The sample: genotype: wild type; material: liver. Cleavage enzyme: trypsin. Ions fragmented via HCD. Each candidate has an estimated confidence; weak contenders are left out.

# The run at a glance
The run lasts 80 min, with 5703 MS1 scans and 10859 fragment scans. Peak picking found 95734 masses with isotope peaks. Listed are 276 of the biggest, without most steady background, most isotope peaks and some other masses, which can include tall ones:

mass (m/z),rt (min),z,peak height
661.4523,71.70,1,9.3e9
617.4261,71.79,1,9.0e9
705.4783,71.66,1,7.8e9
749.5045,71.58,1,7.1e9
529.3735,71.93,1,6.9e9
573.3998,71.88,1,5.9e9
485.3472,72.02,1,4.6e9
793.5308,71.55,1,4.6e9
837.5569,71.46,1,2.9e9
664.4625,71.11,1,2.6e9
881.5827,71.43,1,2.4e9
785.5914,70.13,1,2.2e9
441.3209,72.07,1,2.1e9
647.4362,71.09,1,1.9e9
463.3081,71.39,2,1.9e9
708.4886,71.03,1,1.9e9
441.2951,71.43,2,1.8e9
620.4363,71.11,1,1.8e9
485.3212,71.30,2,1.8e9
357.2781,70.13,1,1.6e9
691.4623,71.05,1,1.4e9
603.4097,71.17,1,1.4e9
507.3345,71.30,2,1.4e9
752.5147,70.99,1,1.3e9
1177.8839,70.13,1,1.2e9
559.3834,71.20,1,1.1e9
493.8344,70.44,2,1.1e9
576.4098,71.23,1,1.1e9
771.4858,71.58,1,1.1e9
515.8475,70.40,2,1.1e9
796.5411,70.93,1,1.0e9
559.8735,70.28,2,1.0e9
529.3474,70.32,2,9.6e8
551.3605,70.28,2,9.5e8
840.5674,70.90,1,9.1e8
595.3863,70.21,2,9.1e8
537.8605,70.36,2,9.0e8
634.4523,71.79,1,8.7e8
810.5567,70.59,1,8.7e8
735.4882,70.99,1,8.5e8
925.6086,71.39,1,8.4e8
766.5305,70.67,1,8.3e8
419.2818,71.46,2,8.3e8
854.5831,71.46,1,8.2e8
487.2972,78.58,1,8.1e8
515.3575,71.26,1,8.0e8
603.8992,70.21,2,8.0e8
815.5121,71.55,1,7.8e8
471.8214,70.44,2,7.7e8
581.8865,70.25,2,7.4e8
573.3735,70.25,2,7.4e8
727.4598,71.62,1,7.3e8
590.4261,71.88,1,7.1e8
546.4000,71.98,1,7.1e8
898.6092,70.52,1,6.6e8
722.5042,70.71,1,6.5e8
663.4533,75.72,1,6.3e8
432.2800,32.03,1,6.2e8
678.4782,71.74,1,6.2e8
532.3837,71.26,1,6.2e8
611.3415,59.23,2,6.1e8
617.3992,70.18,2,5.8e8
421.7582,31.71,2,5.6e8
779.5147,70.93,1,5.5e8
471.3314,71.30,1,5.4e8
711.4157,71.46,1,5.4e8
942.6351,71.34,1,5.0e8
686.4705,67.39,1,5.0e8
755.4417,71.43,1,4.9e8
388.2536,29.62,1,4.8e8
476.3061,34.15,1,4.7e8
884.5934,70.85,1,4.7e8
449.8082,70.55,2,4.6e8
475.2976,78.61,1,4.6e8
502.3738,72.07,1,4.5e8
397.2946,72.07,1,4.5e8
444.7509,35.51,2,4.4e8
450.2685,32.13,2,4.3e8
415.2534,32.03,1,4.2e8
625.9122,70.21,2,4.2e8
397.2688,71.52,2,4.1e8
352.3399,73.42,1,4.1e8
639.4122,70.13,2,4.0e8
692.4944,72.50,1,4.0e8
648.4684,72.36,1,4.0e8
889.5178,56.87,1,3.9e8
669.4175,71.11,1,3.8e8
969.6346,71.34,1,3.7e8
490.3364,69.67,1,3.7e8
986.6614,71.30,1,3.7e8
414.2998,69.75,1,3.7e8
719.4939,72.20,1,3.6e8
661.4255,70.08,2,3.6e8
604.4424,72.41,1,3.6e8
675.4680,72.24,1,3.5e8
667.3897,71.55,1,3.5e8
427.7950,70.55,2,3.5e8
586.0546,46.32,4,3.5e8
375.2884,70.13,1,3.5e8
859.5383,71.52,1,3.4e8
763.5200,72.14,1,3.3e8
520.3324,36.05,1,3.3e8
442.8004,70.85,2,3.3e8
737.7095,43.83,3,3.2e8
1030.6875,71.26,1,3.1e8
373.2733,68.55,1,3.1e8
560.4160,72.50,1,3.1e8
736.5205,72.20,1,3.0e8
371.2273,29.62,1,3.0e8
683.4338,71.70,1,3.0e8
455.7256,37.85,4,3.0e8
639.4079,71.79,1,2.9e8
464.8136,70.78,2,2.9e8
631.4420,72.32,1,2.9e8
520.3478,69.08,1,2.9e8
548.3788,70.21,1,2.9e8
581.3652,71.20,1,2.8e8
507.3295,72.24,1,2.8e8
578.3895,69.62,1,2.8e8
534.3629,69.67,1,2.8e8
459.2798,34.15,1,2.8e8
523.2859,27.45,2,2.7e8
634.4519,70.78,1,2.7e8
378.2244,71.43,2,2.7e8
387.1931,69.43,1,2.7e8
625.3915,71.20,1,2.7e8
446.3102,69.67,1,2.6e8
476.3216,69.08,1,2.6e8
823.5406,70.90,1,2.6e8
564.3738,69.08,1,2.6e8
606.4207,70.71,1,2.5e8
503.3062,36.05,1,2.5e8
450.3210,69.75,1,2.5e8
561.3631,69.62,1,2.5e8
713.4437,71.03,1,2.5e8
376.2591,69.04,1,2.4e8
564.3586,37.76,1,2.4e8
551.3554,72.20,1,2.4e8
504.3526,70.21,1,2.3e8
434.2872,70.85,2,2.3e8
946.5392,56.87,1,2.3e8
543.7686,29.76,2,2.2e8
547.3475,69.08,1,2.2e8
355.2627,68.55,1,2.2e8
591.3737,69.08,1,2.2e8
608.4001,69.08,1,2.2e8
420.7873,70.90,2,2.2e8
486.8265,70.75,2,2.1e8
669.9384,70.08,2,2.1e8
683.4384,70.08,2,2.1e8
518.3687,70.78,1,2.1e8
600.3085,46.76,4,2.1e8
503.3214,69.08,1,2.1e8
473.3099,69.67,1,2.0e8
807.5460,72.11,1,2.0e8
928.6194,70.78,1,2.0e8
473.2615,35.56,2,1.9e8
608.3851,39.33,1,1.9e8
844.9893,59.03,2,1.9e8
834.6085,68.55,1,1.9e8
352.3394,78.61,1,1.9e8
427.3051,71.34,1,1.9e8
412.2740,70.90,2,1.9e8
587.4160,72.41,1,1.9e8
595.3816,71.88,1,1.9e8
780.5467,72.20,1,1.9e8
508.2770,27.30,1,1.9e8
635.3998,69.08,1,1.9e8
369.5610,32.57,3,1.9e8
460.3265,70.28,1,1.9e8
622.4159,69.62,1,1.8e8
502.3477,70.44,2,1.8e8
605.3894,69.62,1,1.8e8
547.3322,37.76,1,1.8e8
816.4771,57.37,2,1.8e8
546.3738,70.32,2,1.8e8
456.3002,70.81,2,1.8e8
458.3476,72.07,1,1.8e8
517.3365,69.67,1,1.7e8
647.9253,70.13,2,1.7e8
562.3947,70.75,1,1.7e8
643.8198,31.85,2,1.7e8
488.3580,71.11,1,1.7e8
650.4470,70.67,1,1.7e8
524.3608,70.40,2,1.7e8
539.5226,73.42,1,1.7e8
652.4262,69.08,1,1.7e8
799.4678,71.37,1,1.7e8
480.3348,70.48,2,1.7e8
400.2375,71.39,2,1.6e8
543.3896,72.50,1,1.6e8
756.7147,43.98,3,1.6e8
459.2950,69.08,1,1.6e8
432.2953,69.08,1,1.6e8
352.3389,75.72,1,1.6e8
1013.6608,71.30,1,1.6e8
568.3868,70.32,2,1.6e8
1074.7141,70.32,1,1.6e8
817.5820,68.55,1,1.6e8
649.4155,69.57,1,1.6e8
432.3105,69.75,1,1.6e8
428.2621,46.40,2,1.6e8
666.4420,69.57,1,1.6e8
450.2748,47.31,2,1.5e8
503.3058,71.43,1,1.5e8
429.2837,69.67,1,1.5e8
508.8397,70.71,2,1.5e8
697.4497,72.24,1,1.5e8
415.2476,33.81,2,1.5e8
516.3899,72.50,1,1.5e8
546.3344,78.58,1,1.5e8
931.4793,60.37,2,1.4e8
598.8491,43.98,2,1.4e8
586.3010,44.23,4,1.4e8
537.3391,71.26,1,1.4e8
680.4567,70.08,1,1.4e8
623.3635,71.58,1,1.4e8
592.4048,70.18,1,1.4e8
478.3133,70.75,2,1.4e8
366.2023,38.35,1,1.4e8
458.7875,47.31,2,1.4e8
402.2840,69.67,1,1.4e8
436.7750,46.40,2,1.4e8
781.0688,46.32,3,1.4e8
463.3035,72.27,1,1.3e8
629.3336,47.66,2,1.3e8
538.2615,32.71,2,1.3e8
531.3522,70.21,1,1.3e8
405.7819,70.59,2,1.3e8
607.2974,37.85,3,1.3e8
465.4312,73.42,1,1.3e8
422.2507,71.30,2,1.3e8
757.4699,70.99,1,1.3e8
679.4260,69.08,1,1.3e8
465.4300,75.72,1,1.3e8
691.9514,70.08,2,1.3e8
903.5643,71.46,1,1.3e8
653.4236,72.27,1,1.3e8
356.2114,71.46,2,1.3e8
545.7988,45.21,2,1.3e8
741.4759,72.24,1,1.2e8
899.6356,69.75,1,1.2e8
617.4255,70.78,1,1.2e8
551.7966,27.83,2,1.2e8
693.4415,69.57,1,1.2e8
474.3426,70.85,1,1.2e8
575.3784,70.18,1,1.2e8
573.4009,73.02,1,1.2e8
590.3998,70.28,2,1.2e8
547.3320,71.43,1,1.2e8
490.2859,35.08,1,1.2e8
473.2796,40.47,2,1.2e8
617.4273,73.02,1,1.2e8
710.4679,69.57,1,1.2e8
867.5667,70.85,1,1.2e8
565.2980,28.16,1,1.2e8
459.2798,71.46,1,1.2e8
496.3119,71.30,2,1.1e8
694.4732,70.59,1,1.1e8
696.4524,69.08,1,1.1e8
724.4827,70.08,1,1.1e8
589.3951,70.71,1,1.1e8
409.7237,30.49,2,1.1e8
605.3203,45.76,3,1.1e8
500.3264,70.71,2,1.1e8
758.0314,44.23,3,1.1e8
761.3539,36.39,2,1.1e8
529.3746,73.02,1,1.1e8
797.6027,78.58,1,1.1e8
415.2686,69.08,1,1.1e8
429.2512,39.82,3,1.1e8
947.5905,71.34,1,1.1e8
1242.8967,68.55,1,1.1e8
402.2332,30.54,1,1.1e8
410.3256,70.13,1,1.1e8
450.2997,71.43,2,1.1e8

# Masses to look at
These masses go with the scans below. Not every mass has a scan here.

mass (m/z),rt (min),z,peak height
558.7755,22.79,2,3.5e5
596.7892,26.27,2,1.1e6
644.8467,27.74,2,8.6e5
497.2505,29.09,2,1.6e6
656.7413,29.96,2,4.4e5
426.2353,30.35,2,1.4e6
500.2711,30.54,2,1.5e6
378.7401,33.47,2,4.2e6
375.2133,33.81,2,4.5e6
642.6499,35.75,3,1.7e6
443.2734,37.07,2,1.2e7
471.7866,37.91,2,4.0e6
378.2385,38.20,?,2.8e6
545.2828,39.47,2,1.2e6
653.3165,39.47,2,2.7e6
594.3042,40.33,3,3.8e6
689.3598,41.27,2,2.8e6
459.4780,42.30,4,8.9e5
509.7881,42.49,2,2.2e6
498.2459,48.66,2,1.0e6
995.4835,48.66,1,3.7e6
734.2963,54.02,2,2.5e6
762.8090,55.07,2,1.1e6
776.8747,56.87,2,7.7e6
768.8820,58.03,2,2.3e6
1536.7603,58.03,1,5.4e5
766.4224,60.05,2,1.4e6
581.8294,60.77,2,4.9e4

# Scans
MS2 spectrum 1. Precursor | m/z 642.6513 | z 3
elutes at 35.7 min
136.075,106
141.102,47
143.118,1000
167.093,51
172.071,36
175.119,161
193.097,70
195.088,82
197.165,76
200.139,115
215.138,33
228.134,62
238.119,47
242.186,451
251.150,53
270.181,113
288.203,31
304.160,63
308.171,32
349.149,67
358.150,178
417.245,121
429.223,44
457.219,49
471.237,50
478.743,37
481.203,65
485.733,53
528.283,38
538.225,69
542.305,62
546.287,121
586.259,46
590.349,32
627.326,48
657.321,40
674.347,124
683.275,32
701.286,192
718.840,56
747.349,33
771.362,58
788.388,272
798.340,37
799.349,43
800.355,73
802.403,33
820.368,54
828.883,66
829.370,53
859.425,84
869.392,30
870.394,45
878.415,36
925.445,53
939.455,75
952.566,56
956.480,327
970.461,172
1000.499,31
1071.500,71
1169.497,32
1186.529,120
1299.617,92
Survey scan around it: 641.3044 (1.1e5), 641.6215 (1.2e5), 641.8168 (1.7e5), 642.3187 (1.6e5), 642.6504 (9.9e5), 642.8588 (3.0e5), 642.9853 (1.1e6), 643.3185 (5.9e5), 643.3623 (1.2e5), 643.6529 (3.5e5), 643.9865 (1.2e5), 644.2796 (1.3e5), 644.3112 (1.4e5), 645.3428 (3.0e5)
Peptide: [Carbamidomethyl]-IVYGHLDDPANQEIER (fairly confident)
Marked peaks: Y immonium = 136.075; a1 = 143.118; int. GH-CO = 167.093; y1 = 175.119; int. GH = 195.088; a2 = 242.186; int. HL = 251.150; b2 = 270.181; y2 = 304.160; int. GHL = 308.171; int. YGH = 358.150; y3 = 417.245; int. VYGH = 457.219; int. YGHL = 471.237; y8(2+) = 478.743; int. HLDD = 481.203; b8(2+) = 485.733; y4 = 546.287; b5 = 627.326; y5-NH3 = 657.321; y5 = 674.347; y12(2+) = 718.840; y13(2+) = 747.349; y6-NH3 = 771.362; y6 = 788.388; y14-NH3(2+) = 820.368; y14(2+) = 828.883; y7 = 859.425; y15(2+) = 878.415; y8-NH3 = 939.455; y8 = 956.480; b8 = 970.461; y9 = 1071.500; y10-NH3 = 1169.497; y10 = 1186.529; y11 = 1299.617

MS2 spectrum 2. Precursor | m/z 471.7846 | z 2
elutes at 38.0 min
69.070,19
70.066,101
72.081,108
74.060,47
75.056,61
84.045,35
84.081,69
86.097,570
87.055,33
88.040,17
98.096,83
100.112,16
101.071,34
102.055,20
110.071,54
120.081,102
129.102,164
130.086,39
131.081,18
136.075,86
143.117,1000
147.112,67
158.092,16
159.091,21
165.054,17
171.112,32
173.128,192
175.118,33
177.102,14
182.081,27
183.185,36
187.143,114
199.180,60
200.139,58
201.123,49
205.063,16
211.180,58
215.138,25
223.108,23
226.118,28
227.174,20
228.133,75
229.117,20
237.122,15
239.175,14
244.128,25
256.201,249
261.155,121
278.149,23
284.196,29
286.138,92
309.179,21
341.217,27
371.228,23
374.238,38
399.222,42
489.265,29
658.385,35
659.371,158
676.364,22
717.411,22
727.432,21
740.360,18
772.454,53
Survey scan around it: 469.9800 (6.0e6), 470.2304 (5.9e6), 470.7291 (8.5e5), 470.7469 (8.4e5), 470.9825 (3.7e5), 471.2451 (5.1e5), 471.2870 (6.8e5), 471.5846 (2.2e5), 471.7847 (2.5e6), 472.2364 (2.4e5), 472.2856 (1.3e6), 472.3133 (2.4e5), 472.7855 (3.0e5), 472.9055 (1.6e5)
Peptide: [Carbamidomethyl]-IIGIDINK (fairly confident)
Marked peaks: K-NH3 immonium = 84.081; L/I immonium = 86.097; N immonium = 87.055; D immonium = 88.040; y1-H2O = 129.102; y1-NH3 = 130.086; a1 = 143.117; y1 = 147.112; b1 = 171.112; int. IN-CO = 200.139; int. ID-CO = 201.123; int. IN = 228.133; int. ID = 229.117; y2-NH3 = 244.128; a2 = 256.201; y2 = 261.155; b2 = 284.196; int. GID = 286.138; b3 = 341.217; y3 = 374.238; int. IGID = 399.222; y4 = 489.265; y6 = 659.371; y7 = 772.454

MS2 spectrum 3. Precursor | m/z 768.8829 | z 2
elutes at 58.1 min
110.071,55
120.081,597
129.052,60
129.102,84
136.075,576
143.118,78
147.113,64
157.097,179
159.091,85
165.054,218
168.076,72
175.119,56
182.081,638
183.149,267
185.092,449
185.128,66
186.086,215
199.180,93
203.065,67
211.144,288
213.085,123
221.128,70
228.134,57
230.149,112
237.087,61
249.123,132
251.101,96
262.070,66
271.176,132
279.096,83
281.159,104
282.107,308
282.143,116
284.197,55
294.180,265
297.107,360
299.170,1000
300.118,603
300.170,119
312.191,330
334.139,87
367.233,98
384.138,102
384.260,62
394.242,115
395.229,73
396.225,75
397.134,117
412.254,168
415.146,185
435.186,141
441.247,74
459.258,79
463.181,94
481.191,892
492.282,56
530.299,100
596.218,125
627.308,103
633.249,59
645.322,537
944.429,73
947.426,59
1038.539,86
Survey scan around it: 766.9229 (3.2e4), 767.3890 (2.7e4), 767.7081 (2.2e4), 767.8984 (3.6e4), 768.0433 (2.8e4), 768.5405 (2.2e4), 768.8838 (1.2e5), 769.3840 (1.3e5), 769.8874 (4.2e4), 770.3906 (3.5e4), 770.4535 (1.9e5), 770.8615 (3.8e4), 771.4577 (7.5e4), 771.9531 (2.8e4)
Peptide: QGLLPLTFADPSDY (confident)
Marked peaks: F immonium = 120.081; Y immonium = 136.075; int. PS-CO = 157.097; b2-H2O = 168.076; y1 = 182.081; int. LP-CO = 183.149; int. PS = 185.092; b2 = 186.086; int. SD = 203.065; int. LP = 211.144; int. DP = 213.085; int. TF-CO = 221.128; int. TF = 249.123; a3 = 271.176; y2-H2O = 279.096; b3-H2O = 281.159; int. DPS-H2O = 282.107; b3-NH3 = 282.143; int. GLL = 284.197; int. PLT-H2O = 294.180; y2 = 297.107; b3 = 299.170; int. DPS = 300.118; int. PLT = 312.191; int. FAD = 334.139; y3 = 384.138; a4 = 384.260; b4-H2O = 394.242; b4-NH3 = 395.229; b4 = 412.254; int. DPSD = 415.146; int. TFAD = 435.186; int. PLTF = 459.258; y4-H2O = 463.181; y4 = 481.191; b5-NH3 = 492.282; int. PLTFA = 530.299; y5 = 596.218; int. PLTFAD = 645.322

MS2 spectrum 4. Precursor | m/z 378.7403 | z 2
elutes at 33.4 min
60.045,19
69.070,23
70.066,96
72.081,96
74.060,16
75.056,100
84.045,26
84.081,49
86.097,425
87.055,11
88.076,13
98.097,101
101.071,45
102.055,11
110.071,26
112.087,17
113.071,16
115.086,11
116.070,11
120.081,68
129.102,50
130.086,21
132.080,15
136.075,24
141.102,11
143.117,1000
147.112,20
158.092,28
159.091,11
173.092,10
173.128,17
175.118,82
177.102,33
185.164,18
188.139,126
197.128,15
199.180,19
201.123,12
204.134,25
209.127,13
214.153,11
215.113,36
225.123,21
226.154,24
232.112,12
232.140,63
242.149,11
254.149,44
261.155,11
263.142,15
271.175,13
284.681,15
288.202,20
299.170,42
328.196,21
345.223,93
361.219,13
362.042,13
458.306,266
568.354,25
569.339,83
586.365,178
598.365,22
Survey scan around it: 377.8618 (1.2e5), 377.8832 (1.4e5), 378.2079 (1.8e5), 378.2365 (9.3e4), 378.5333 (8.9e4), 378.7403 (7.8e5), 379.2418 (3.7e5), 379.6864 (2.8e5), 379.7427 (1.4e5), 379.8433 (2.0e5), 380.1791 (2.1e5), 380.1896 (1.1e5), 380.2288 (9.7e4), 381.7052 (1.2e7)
Peptide: AVQAVLR (tentative)
Marked peaks: V immonium = 72.081; Q-NH3 immonium = 84.045; L/I immonium = 86.097; Q immonium = 101.071; R-NH3 immonium = 112.087; a2 = 143.117; y1-NH3 = 158.092; y1 = 175.118; a3 = 271.175; y2 = 288.202; b3 = 299.170; y4 = 458.306; y5-NH3 = 569.339; y5 = 586.365

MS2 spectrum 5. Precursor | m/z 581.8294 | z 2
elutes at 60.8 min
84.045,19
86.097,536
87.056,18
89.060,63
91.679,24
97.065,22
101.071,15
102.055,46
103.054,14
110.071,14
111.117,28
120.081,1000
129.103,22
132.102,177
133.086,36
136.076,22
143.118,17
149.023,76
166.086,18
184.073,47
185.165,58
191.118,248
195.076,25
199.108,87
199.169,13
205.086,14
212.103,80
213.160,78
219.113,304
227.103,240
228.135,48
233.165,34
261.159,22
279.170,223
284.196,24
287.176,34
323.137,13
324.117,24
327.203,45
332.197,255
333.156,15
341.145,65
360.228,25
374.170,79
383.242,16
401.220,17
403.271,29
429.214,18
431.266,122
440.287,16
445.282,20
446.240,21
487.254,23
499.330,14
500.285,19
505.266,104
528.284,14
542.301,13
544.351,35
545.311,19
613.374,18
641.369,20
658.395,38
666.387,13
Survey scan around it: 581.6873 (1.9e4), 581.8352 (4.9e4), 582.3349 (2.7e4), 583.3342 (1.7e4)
Peptide: AFIVLNPEFL (confident)
Marked peaks: E-H2O immonium = 84.045; L/I immonium = 86.097; N immonium = 87.056; E immonium = 102.055; F immonium = 120.081; y1 = 132.102; int. IV-CO = 185.165; a2 = 191.118; int. PE-CO = 199.108; int. NP = 212.103; int. IV = 213.160; b2 = 219.113; int. PE = 227.103; int. LN = 228.135; y2-H2O = 261.159; y2 = 279.170; int. NPE-H2O = 323.137; int. VLN = 327.203; b3 = 332.197; int. NPE = 341.145; int. FIV = 360.228; int. PEF = 374.170; a4 = 403.271; b4 = 431.266; int. IVLN = 440.287; y4-H2O = 487.254; y4 = 505.266; b5 = 544.351; b6-NH3 = 641.369; b6 = 658.395

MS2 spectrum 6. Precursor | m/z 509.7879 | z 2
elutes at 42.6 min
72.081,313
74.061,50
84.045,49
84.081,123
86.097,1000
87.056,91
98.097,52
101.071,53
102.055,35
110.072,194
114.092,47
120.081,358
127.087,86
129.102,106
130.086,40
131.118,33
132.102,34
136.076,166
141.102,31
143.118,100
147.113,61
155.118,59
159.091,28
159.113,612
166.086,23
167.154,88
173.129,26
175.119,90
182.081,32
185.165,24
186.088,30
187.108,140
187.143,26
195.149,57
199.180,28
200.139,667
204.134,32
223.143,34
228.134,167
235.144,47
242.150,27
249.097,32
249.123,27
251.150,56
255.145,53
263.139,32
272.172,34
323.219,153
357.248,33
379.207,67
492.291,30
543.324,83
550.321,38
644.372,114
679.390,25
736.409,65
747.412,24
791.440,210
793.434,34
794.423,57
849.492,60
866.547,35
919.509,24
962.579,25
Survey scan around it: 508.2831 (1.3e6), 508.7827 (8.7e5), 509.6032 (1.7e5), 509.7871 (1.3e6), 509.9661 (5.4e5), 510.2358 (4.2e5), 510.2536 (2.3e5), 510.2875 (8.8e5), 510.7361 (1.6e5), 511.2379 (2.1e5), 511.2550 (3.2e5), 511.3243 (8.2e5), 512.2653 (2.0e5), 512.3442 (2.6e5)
Peptide: [Carbamidomethyl]-GLFTGLTPR (leaning)
Marked peaks: T immonium = 74.061; L/I immonium = 86.097; a1 = 87.056; F immonium = 120.081; y1 = 175.119; a2 = 200.139; b2 = 228.134; y4-NH3(2+) = 235.144; int. FT = 249.123; y2-NH3 = 255.145; y2 = 272.172; y5 = 543.324; y6 = 644.372; y7 = 791.440

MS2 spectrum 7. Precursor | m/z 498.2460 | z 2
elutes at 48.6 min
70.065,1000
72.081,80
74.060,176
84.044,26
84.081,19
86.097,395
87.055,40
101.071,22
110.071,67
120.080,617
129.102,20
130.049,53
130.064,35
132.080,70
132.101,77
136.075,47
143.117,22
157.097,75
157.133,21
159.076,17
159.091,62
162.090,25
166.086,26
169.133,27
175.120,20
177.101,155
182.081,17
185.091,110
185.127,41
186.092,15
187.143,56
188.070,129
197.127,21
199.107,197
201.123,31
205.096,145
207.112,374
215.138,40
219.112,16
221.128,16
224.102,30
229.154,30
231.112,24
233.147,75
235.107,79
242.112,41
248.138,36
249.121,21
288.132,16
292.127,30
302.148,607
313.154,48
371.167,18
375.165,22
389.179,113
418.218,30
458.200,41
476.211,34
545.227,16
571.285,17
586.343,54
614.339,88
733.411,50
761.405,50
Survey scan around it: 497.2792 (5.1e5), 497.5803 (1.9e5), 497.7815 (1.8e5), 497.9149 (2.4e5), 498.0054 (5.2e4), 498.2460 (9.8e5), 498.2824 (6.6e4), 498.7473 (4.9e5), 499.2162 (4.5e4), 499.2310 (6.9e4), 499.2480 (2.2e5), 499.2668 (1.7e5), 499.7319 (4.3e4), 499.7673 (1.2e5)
Peptide: SFGTTISPW (fairly confident)
Marked peaks: P immonium = 70.065; T immonium = 74.060; L/I immonium = 86.097; F immonium = 120.080; int. SP-CO = 157.097; int. GT = 159.076; W immonium = 159.091; int. SP = 185.091; int. TI-CO = 187.143; int. TI-H2O = 197.127; int. IS = 201.123; y1 = 205.096; a2 = 207.112; int. TI = 215.138; b2 = 235.107; b3 = 292.127; y2 = 302.148; y3-H2O = 371.167; b4-H2O = 375.165; y3 = 389.179; b5-H2O = 476.211

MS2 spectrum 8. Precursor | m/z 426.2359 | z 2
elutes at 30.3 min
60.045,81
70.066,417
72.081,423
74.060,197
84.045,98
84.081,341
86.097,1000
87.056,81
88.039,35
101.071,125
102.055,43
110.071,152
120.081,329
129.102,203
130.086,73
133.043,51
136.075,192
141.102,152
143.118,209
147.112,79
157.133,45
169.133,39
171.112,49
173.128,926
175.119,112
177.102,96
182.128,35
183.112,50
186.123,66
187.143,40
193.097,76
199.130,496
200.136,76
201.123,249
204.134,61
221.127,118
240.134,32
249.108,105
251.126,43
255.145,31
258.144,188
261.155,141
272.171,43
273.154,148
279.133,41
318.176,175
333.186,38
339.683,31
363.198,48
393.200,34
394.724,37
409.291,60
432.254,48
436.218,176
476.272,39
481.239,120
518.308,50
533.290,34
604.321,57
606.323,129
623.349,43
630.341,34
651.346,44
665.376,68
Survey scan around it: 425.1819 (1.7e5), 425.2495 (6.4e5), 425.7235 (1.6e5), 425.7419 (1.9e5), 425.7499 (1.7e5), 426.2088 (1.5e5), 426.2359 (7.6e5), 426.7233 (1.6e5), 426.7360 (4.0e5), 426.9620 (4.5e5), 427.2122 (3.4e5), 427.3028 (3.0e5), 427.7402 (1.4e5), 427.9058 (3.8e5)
Peptide: SLGLYGKN (tentative); alternatively SLYNLGGK (doubtful)
Marked peaks (best match): a1 = 60.045; K-NH3 immonium = 84.081; L/I immonium = 86.097; N immonium = 87.056; Y immonium = 136.075; a2 = 173.128; b2-H2O = 183.112; b2 = 201.123; b3-H2O = 240.134; b3 = 258.144; y2 = 261.155; y3 = 318.176; y4 = 481.239; y6 = 651.346

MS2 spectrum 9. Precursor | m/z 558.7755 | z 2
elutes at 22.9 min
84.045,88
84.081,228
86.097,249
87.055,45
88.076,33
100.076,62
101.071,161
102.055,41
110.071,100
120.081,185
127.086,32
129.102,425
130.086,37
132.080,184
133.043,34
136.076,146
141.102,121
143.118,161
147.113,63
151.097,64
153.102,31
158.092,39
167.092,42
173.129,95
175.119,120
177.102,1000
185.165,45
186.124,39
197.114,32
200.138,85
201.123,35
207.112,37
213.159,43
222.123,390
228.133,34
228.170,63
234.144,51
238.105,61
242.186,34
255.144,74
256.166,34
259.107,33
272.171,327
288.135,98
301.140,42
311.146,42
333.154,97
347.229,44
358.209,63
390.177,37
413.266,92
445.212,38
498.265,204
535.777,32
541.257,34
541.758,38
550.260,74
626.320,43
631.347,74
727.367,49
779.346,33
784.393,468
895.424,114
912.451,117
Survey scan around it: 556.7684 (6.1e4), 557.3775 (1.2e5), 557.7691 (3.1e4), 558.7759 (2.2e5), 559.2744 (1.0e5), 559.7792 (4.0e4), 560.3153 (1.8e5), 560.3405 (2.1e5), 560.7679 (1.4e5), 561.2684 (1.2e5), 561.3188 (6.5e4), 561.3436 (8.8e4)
Peptide: [Carbamidomethyl]-FQGTQPEPR (fairly confident)
Marked peaks: E-H2O immonium = 84.045; Q immonium = 101.071; E immonium = 102.055; F immonium = 120.081; y1-NH3 = 158.092; y1 = 175.119; a1 = 177.102; y2-NH3 = 255.144; y2 = 272.171; b2 = 333.154; b3 = 390.177; y4 = 498.265; p-NH3(2+) = 550.260; y5 = 626.320; y6 = 727.367; y7 = 784.393; y8-NH3 = 895.424; y8 = 912.451

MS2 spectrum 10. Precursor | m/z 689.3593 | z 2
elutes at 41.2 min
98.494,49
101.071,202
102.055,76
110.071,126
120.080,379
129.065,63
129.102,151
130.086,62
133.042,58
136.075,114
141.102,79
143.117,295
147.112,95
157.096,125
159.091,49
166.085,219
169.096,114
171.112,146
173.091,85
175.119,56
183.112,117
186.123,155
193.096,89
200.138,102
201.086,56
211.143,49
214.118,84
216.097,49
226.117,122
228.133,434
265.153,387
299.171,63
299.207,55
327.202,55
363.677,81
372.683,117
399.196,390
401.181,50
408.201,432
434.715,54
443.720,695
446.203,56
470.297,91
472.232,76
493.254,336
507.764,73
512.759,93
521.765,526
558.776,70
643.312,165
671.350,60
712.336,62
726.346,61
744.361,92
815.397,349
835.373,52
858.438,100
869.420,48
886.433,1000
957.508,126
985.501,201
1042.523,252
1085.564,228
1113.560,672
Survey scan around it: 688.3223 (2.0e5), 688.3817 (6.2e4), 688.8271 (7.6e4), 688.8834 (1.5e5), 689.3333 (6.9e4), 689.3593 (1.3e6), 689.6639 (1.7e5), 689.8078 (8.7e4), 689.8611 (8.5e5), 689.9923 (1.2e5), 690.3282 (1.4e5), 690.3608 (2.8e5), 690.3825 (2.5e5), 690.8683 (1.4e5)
Peptide: RGTGGVDTAAVGAVF (confident)
Marked peaks: int. GA-CO = 101.071; F immonium = 120.080; int. GA = 129.065; int. GV-CO = 129.102; int. AV-CO = 143.117; int. GV = 157.096; y1 = 166.085; int. AV = 171.112; int. TA = 173.091; int. GGV = 214.118; int. GTG = 216.097; int. AVG = 228.133; y2 = 265.153; int. AAVG = 299.171; int. VGAV = 327.202; b8-H2O(2+) = 363.677; b8(2+) = 372.683; b9-H2O(2+) = 399.196; b9(2+) = 408.201; b10-H2O(2+) = 434.715; b10(2+) = 443.720; b11(2+) = 493.254; b12-H2O(2+) = 512.759; b12(2+) = 521.765; b7 = 643.312; b8-H2O = 726.346; b8 = 744.361; b9 = 815.397; a10 = 858.438; b10 = 886.433; a11 = 957.508; b11 = 985.501; b12 = 1042.523; a13 = 1085.564; b13 = 1113.560

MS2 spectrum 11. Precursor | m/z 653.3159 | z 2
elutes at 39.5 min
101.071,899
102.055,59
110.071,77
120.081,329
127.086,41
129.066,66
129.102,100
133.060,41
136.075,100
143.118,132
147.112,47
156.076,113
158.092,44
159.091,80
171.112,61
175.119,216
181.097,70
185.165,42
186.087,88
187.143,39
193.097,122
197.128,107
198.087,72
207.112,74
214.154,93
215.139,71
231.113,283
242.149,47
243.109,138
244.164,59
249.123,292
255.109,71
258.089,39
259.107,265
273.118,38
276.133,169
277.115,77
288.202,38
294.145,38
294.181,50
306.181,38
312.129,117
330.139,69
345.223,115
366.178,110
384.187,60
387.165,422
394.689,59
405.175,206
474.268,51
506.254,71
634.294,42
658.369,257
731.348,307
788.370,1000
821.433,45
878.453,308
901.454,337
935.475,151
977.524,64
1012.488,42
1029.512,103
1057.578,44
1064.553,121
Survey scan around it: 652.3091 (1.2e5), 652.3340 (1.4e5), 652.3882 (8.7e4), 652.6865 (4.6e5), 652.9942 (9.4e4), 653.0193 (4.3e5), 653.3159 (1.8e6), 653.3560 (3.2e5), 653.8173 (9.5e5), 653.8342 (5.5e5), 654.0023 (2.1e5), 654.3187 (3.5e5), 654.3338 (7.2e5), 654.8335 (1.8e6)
Peptide: EFQIGPC[Carbamidomethyl]EGIR (confident)
Marked peaks: Q immonium = 101.071; a1 = 102.055; F immonium = 120.081; int. IG-CO = 143.118; y1-NH3 = 158.092; int. IG = 171.112; y1 = 175.119; int. QI-CO = 214.154; int. QI = 242.149; a2 = 249.123; int. PC[Carbamidomethyl] = 258.089; b2-H2O = 259.107; int. FQ = 276.133; b2 = 277.115; y2 = 288.202; y3 = 345.223; y6(2+) = 366.178; b3-H2O = 387.165; y7(2+) = 394.689; b3 = 405.175; y4 = 474.268; y9-H2O(2+) = 506.254; y5 = 634.294; y6 = 731.348; y7 = 788.370; y8 = 901.454; y9-NH3 = 1012.488; y9 = 1029.512

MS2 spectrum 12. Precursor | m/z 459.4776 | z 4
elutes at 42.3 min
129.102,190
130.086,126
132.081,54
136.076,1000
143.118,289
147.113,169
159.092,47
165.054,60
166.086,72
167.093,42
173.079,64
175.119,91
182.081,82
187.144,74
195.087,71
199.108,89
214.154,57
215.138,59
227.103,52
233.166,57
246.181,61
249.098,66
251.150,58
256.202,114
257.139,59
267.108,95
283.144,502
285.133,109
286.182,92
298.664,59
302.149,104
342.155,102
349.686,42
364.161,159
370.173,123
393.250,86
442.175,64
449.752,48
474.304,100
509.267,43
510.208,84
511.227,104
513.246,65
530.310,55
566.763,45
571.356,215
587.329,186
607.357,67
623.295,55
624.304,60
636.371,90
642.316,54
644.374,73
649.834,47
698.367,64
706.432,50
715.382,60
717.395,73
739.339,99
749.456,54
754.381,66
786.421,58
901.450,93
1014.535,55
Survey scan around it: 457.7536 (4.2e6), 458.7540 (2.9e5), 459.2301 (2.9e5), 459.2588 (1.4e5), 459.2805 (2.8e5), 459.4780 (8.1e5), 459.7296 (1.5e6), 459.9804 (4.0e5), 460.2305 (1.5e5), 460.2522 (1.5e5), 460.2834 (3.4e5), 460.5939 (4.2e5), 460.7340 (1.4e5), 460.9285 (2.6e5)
Peptide: FYPEHFLDAQGHFVK (confident)
Marked peaks: y1-H2O = 129.102; y1-NH3 = 130.086; Y immonium = 136.076; y1 = 147.113; y2 = 246.181; a2 = 283.144; int. GHF = 342.155; y6-NH3(2+) = 349.686; int. PEH = 364.161; y3 = 393.250; int. PEHF = 511.227; int. HFLD = 513.246; y4 = 530.310; y5 = 587.329; y11(2+) = 649.834; y6-NH3 = 698.367; y6 = 715.382; int. PEHFLD = 739.339; y7 = 786.421; y8 = 901.450; y9 = 1014.535

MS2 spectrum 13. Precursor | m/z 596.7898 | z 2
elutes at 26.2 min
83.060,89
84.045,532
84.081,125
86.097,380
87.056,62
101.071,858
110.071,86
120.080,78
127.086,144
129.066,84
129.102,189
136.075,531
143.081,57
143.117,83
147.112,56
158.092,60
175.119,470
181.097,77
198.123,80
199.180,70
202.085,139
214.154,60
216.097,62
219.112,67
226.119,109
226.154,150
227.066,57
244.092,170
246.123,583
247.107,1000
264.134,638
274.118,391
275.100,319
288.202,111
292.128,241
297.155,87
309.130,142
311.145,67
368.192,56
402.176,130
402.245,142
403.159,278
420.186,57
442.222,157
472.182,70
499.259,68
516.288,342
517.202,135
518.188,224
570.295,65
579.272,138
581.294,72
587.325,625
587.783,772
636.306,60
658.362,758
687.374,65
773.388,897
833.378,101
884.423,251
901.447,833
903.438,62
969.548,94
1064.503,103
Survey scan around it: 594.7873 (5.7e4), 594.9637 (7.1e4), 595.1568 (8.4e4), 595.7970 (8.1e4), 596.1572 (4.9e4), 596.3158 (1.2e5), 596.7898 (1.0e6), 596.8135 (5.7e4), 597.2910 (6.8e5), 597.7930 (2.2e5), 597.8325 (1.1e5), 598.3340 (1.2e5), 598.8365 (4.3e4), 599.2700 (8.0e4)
Peptide: QYQDAANNLR (confident)
Marked peaks: Q-NH3 immonium = 84.045; L/I immonium = 86.097; N immonium = 87.056; a1 = 101.071; Y immonium = 136.075; int. AA = 143.081; y1-NH3 = 158.092; y1 = 175.119; int. QD-CO = 216.097; int. QD = 244.092; a2 = 264.134; b2-H2O = 274.118; b2-NH3 = 275.100; y2 = 288.202; b2 = 292.128; b3-H2O = 402.176; y3 = 402.245; b3-NH3 = 403.159; b3 = 420.186; y8-H2O(2+) = 442.222; y4-NH3 = 499.259; y4 = 516.288; b4-H2O = 517.202; b4-NH3 = 518.188; y5-NH3 = 570.295; y5 = 587.325; p-H2O(2+) = 587.783; y6 = 658.362; y7 = 773.388; y8-NH3 = 884.423; y8 = 901.447; y9 = 1064.503

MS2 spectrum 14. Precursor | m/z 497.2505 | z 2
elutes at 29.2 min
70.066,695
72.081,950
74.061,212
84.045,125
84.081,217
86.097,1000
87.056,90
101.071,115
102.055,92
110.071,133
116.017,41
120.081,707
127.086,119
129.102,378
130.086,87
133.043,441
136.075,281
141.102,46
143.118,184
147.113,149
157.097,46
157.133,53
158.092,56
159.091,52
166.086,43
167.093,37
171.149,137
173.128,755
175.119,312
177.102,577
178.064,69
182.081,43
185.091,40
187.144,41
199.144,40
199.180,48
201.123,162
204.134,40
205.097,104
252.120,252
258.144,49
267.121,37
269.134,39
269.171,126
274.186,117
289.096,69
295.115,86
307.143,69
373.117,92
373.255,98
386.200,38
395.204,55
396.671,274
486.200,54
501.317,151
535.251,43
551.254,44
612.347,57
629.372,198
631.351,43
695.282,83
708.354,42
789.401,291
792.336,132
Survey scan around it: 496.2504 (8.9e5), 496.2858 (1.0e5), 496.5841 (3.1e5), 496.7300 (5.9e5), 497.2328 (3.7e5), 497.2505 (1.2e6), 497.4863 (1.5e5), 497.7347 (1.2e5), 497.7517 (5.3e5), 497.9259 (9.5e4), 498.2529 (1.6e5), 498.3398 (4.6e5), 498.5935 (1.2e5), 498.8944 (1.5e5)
Peptide: GFC[Carbamidomethyl]QQVVR (confident)
Marked peaks: V immonium = 72.081; Q-NH3 immonium = 84.045; Q immonium = 101.071; F immonium = 120.081; C(cam) immonium = 133.043; y1-NH3 = 158.092; y1 = 175.119; a2 = 177.102; b2 = 205.097; y2 = 274.186; y3 = 373.255; y6(2+) = 395.204; y4 = 501.317; y5-NH3 = 612.347; y5 = 629.372; y6 = 789.401

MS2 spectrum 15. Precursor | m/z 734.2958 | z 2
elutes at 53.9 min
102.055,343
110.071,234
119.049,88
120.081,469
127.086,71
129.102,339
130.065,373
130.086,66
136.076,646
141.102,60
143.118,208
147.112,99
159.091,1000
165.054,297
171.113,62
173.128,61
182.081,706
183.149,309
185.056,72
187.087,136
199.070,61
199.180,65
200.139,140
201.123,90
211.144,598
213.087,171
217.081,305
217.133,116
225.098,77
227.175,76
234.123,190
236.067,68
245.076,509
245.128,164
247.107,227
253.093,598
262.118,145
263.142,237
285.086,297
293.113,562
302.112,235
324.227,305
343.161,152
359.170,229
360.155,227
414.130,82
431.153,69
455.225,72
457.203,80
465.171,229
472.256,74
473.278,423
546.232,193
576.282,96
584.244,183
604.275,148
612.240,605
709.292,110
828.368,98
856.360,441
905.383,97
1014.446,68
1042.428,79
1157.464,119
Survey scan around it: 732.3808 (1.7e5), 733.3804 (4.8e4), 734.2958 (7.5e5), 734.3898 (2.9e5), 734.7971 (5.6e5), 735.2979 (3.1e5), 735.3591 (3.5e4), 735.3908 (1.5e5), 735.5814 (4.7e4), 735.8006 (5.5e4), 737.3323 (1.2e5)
Peptide: DHPDFPFWDEY (confident)
Marked peaks: E immonium = 102.055; H immonium = 110.071; F immonium = 120.081; Y immonium = 136.076; W immonium = 159.091; y1 = 182.081; a2 = 225.098; b2 = 253.093; y2-H2O = 293.113; int. PDF = 360.155; int. WDE = 431.153; b4 = 465.171; int. PFWD = 546.232; a5 = 584.244; int. PDFPF = 604.275; b5 = 612.240; b6 = 709.292; a7 = 828.368; b7 = 856.360; b9 = 1157.464

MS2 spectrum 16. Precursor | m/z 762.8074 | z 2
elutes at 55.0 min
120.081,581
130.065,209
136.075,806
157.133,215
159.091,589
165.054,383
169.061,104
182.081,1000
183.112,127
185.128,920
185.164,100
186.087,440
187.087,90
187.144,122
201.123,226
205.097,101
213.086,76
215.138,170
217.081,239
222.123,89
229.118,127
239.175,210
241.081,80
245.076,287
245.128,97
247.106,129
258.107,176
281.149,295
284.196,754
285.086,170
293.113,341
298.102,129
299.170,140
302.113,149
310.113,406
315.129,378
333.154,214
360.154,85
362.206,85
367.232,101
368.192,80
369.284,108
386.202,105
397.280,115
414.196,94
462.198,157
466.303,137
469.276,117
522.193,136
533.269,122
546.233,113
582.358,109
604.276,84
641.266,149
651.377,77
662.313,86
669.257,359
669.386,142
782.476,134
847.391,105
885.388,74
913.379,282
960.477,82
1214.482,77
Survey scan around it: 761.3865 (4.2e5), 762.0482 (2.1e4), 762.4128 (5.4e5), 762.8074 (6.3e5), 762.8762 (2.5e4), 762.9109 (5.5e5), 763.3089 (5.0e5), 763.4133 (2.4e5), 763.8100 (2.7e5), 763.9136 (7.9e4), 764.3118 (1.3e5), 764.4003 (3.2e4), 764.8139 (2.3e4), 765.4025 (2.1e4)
Peptide: [Carbamidomethyl]-DHPDFPFWDEY (doubtful); alternatively DH[Carbamidomethyl]PDFPFWDEY (doubtful)
Marked peaks (best match): F immonium = 120.081; Y immonium = 136.075; W immonium = 159.091; y1 = 182.081; y2-H2O = 293.113; b2 = 310.113; int. PDF = 360.154; b4 = 522.193; int. PFWD = 546.233; int. PDFPF = 604.276; a5 = 641.266; b5 = 669.257; a7 = 885.388; b7 = 913.379; b9 = 1214.482

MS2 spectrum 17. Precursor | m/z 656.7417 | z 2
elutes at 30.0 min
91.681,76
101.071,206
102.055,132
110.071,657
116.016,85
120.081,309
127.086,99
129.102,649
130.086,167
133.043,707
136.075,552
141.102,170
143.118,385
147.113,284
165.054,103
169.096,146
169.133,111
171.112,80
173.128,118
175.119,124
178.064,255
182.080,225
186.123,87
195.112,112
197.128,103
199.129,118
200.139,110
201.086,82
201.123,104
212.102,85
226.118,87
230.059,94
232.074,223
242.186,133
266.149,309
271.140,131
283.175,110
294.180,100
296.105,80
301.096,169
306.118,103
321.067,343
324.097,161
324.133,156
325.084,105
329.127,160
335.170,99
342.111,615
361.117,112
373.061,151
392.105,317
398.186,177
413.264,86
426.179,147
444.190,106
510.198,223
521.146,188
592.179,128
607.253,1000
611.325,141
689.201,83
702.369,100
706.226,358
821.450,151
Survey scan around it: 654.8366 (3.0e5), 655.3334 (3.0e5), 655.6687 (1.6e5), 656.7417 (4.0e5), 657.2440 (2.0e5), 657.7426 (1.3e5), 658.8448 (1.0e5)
Peptide: C[Carbamidomethyl]C[Carbamidomethyl]AEANPPAC[Carbamidomethyl]Y (confident)
Marked peaks: E immonium = 102.055; a1 = 133.043; Y immonium = 136.075; y1 = 182.080; int. PPA = 266.149; b2 = 321.067; y2-H2O = 324.097; int. PAC[Carbamidomethyl] = 329.127; y2 = 342.111; int. C[Carbamidomethyl]AE = 361.117; b3 = 392.105; int. PPAC[Carbamidomethyl] = 426.179; y4 = 510.198; b4 = 521.146; b5 = 592.179; y5 = 607.253; b6-NH3 = 689.201; b6 = 706.226

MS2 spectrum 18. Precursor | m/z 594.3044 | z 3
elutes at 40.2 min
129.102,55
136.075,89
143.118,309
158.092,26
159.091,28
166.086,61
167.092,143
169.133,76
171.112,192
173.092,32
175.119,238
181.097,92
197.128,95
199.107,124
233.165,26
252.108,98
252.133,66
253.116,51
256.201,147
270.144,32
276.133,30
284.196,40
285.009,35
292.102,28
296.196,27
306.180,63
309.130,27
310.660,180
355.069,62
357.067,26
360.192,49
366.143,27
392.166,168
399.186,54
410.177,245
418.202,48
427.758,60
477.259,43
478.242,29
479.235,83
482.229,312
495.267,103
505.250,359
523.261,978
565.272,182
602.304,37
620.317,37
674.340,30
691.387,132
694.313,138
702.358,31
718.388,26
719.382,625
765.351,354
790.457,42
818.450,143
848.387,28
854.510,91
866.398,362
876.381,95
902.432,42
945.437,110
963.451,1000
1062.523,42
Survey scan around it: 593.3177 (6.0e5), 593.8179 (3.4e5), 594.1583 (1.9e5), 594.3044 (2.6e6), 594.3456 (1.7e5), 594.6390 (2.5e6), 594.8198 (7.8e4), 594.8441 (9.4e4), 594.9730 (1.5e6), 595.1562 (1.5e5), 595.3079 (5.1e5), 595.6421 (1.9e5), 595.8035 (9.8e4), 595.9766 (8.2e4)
Peptide: [Carbamidomethyl]-HGGTIPVVPTAEFQDR (tentative); alternatively H[Carbamidomethyl]GGTIPVVPTAEFQDR (doubtful)
Marked peaks (best match): y1-NH3 = 158.092; a1 = 167.092; int. PV-CO = 169.133; int. PT-CO = 171.112; int. TA = 173.092; y1 = 175.119; int. PT-H2O = 181.097; int. PV = 197.128; int. PT = 199.107; b2 = 252.108; int. PTA-H2O = 252.133; int. PTA = 270.144; int. FQ = 276.133; int. PVV = 296.196; b3 = 309.130; b6(2+) = 310.660; b7(2+) = 360.192; b4-H2O = 392.166; int. PTAE = 399.186; b4 = 410.177; y3 = 418.202; y8(2+) = 482.229; a5 = 495.267; b5-H2O = 505.250; b5 = 523.261; y4 = 565.272; b6-H2O = 602.304; b6 = 620.317; a7 = 691.387; y5 = 694.313; b7 = 719.382; y6 = 765.351; a8 = 790.457; b8 = 818.450; y7-H2O = 848.387; y7 = 866.398; y8-H2O = 945.437; y8 = 963.451; y9 = 1062.523

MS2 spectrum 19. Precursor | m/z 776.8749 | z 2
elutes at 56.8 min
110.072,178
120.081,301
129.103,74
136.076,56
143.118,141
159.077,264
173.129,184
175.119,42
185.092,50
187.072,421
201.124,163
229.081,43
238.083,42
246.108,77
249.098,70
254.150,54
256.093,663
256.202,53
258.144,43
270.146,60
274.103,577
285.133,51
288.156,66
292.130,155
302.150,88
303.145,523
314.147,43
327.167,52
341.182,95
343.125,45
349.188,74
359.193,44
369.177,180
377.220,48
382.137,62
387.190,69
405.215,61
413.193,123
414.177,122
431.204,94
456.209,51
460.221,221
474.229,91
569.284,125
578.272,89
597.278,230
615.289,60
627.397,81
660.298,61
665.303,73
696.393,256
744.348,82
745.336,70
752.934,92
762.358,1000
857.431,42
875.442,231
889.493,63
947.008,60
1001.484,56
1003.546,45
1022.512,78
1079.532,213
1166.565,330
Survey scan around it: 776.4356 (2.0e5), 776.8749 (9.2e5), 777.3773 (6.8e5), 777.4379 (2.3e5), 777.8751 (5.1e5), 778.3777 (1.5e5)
Peptide: DASLSGFLPSFQHF (confident)
Marked peaks: H immonium = 110.072; F immonium = 120.081; a2 = 159.077; int. SL-CO = 173.129; int. PS = 185.092; b2 = 187.072; int. SL = 201.124; a3 = 246.108; b3-H2O = 256.093; int. LSG = 258.144; int. SLS-H2O = 270.146; b3 = 274.103; y2-H2O = 285.133; int. SLS = 288.156; int. SGF = 292.130; y2 = 303.145; a4 = 359.193; b4-H2O = 369.177; b4 = 387.190; int. LSGF = 405.215; y3-H2O = 413.193; y3-NH3 = 414.177; y3 = 431.204; b5-H2O = 456.209; int. PSFQ = 460.221; y4 = 578.272; int. PSFQH = 597.278; b7-H2O = 660.298; y5 = 665.303; y6-H2O = 744.348; y6-NH3 = 745.336; y6 = 762.358; y7-H2O = 857.431; y7 = 875.442; y8 = 1022.512; y9 = 1079.532; y10 = 1166.565

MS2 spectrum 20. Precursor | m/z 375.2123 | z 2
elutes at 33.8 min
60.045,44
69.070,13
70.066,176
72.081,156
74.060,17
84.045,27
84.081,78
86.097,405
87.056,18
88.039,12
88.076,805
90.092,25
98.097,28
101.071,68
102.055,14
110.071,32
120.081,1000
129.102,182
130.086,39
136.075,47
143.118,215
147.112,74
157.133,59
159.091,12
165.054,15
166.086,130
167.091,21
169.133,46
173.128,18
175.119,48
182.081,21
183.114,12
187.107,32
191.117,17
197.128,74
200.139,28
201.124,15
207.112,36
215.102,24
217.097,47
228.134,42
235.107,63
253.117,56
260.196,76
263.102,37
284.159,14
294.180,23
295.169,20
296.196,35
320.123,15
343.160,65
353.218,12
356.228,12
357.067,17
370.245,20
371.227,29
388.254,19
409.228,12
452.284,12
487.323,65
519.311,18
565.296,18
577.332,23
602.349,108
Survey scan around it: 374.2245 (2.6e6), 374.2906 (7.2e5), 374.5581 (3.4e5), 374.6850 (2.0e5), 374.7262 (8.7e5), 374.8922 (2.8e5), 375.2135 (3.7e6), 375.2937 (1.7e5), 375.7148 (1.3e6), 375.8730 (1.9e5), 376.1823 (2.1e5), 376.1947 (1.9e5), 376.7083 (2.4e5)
Peptide: IAGDVFK (tentative)
Marked peaks: V immonium = 72.081; K-NH3 immonium = 84.081; L/I immonium = 86.097; D immonium = 88.039; F immonium = 120.081; y1-H2O = 129.102; y1-NH3 = 130.086; y1 = 147.112; a2 = 157.133; y2 = 294.180; int. AGDV = 343.160; y5 = 565.296

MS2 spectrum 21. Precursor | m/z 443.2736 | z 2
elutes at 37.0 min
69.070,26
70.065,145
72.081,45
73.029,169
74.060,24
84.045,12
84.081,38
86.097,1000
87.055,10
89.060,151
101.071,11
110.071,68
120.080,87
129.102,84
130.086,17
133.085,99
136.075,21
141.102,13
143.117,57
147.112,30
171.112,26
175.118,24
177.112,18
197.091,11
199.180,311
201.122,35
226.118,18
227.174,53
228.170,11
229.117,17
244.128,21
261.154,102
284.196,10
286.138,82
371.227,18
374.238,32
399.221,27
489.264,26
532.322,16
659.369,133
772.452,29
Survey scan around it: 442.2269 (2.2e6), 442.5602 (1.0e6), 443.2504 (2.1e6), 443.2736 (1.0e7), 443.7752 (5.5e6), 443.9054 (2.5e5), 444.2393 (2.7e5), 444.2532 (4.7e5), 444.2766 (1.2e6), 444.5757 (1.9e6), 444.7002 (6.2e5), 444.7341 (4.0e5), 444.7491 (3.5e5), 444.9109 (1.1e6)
Peptide: no confident match

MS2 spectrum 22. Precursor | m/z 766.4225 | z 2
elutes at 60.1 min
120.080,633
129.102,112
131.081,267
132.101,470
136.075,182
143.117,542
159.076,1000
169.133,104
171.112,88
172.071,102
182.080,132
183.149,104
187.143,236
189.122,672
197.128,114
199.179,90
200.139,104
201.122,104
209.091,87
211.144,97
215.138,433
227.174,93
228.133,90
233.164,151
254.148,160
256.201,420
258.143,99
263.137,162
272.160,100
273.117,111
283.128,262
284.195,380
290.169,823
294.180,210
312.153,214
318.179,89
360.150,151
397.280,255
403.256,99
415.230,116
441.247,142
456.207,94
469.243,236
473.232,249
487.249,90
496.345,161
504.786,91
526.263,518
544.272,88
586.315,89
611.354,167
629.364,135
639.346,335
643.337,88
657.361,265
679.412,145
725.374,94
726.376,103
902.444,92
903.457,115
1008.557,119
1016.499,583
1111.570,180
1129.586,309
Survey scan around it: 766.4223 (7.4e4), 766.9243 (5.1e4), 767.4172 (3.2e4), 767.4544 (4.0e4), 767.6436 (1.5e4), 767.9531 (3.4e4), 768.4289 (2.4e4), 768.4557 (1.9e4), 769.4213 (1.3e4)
Peptide: EPLFGISTGNIITGL (tentative); alternatively EPLFGISTGNLITGL (tentative)
Marked peaks (best match): F immonium = 120.080; int. TG-CO = 131.081; y1 = 132.101; int. TG = 159.076; y2-H2O = 171.112; int. GN = 172.071; int. PL-CO = 183.149; int. IT-CO = 187.143; y2 = 189.122; int. IT-H2O = 197.128; int. II-CO = 199.179; int. NI-CO = 200.139; int. IS = 201.122; b2-H2O = 209.091; int. PL = 211.144; int. IT = 215.138; int. II = 227.174; int. NI = 228.133; int. GIS = 258.143; y3-H2O = 272.160; int. TGN = 273.117; y3 = 290.169; int. LFG = 318.179; int. STGN = 360.150; y4 = 403.256; int. PLFG = 415.230; b4-H2O = 469.243; b4 = 487.249; b5-H2O = 526.263; b5 = 544.272; a6 = 629.364; b6-H2O = 639.346; b6 = 657.361; b7-H2O = 726.376; b9 = 902.444; b10 = 1016.499; b11-H2O = 1111.570; b11 = 1129.586

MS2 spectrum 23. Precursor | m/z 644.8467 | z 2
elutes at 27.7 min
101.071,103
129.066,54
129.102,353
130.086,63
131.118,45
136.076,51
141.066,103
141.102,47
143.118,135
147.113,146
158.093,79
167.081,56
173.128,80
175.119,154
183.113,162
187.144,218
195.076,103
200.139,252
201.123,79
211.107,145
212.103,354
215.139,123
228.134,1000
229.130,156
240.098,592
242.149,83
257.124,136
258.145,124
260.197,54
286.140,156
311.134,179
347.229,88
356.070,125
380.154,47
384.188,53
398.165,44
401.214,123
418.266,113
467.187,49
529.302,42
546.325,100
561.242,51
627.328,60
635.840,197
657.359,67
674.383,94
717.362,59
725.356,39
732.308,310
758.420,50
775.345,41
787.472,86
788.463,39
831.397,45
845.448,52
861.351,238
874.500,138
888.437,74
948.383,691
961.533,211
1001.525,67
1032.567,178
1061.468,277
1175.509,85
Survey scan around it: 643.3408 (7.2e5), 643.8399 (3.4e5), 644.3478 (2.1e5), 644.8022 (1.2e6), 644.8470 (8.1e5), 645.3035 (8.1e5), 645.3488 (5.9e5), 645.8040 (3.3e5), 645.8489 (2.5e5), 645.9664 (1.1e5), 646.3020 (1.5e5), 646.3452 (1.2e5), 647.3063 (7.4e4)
Peptide: [Carbamidomethyl]-QAASSLQQASLK (doubtful)
Marked peaks: Q immonium = 101.071; y1-H2O = 129.102; y1-NH3 = 130.086; y1 = 147.113; a1 = 158.093; a2 = 229.130; b2-NH3 = 240.098; b2 = 257.124; y2 = 260.197; b3-NH3 = 311.134; y3 = 347.229; b4-NH3 = 398.165; y4 = 418.266; y5-NH3 = 529.302; y5 = 546.325; p-H2O(2+) = 635.840; y6-NH3 = 657.359; y6 = 674.383; b7-H2O = 725.356; y7 = 787.472; y8 = 874.500; y9 = 961.533; y10 = 1032.567

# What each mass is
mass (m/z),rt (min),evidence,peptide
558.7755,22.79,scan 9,[Carbamidomethyl]-FQGTQPEPR
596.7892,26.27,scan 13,QYQDAANNLR
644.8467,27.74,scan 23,[Carbamidomethyl]-QAASSLQQASLK (only a guess)
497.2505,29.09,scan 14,GFC[Carbamidomethyl]QQVVR
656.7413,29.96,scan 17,C[Carbamidomethyl]C[Carbamidomethyl]AEANPPAC[Carbamidomethyl]Y
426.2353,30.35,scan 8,SLGLYGKN (uncertain)
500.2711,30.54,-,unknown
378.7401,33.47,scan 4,AVQAVLR (uncertain)
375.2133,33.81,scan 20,IAGDVFK (uncertain)
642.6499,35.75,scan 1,[Carbamidomethyl]-IVYGHLDDPANQEIER
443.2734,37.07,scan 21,unknown
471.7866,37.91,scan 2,[Carbamidomethyl]-IIGIDINK
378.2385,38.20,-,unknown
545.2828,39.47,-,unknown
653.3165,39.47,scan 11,EFQIGPC[Carbamidomethyl]EGIR
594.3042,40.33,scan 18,[Carbamidomethyl]-HGGTIPVVPTAEFQDR (uncertain)
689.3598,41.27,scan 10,RGTGGVDTAAVGAVF
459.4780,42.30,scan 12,FYPEHFLDAQGHFVK
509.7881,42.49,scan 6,[Carbamidomethyl]-GLFTGLTPR (uncertain)
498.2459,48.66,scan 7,SFGTTISPW
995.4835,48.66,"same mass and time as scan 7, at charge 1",SFGTTISPW
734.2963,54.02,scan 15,DHPDFPFWDEY
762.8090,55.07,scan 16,[Carbamidomethyl]-DHPDFPFWDEY (only a guess)
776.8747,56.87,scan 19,DASLSGFLPSFQHF
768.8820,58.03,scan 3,QGLLPLTFADPSDY
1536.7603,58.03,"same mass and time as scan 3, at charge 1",QGLLPLTFADPSDY
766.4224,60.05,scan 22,EPLFGISTGNIITGL (I or L uncertain)
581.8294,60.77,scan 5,AFIVLNPEFL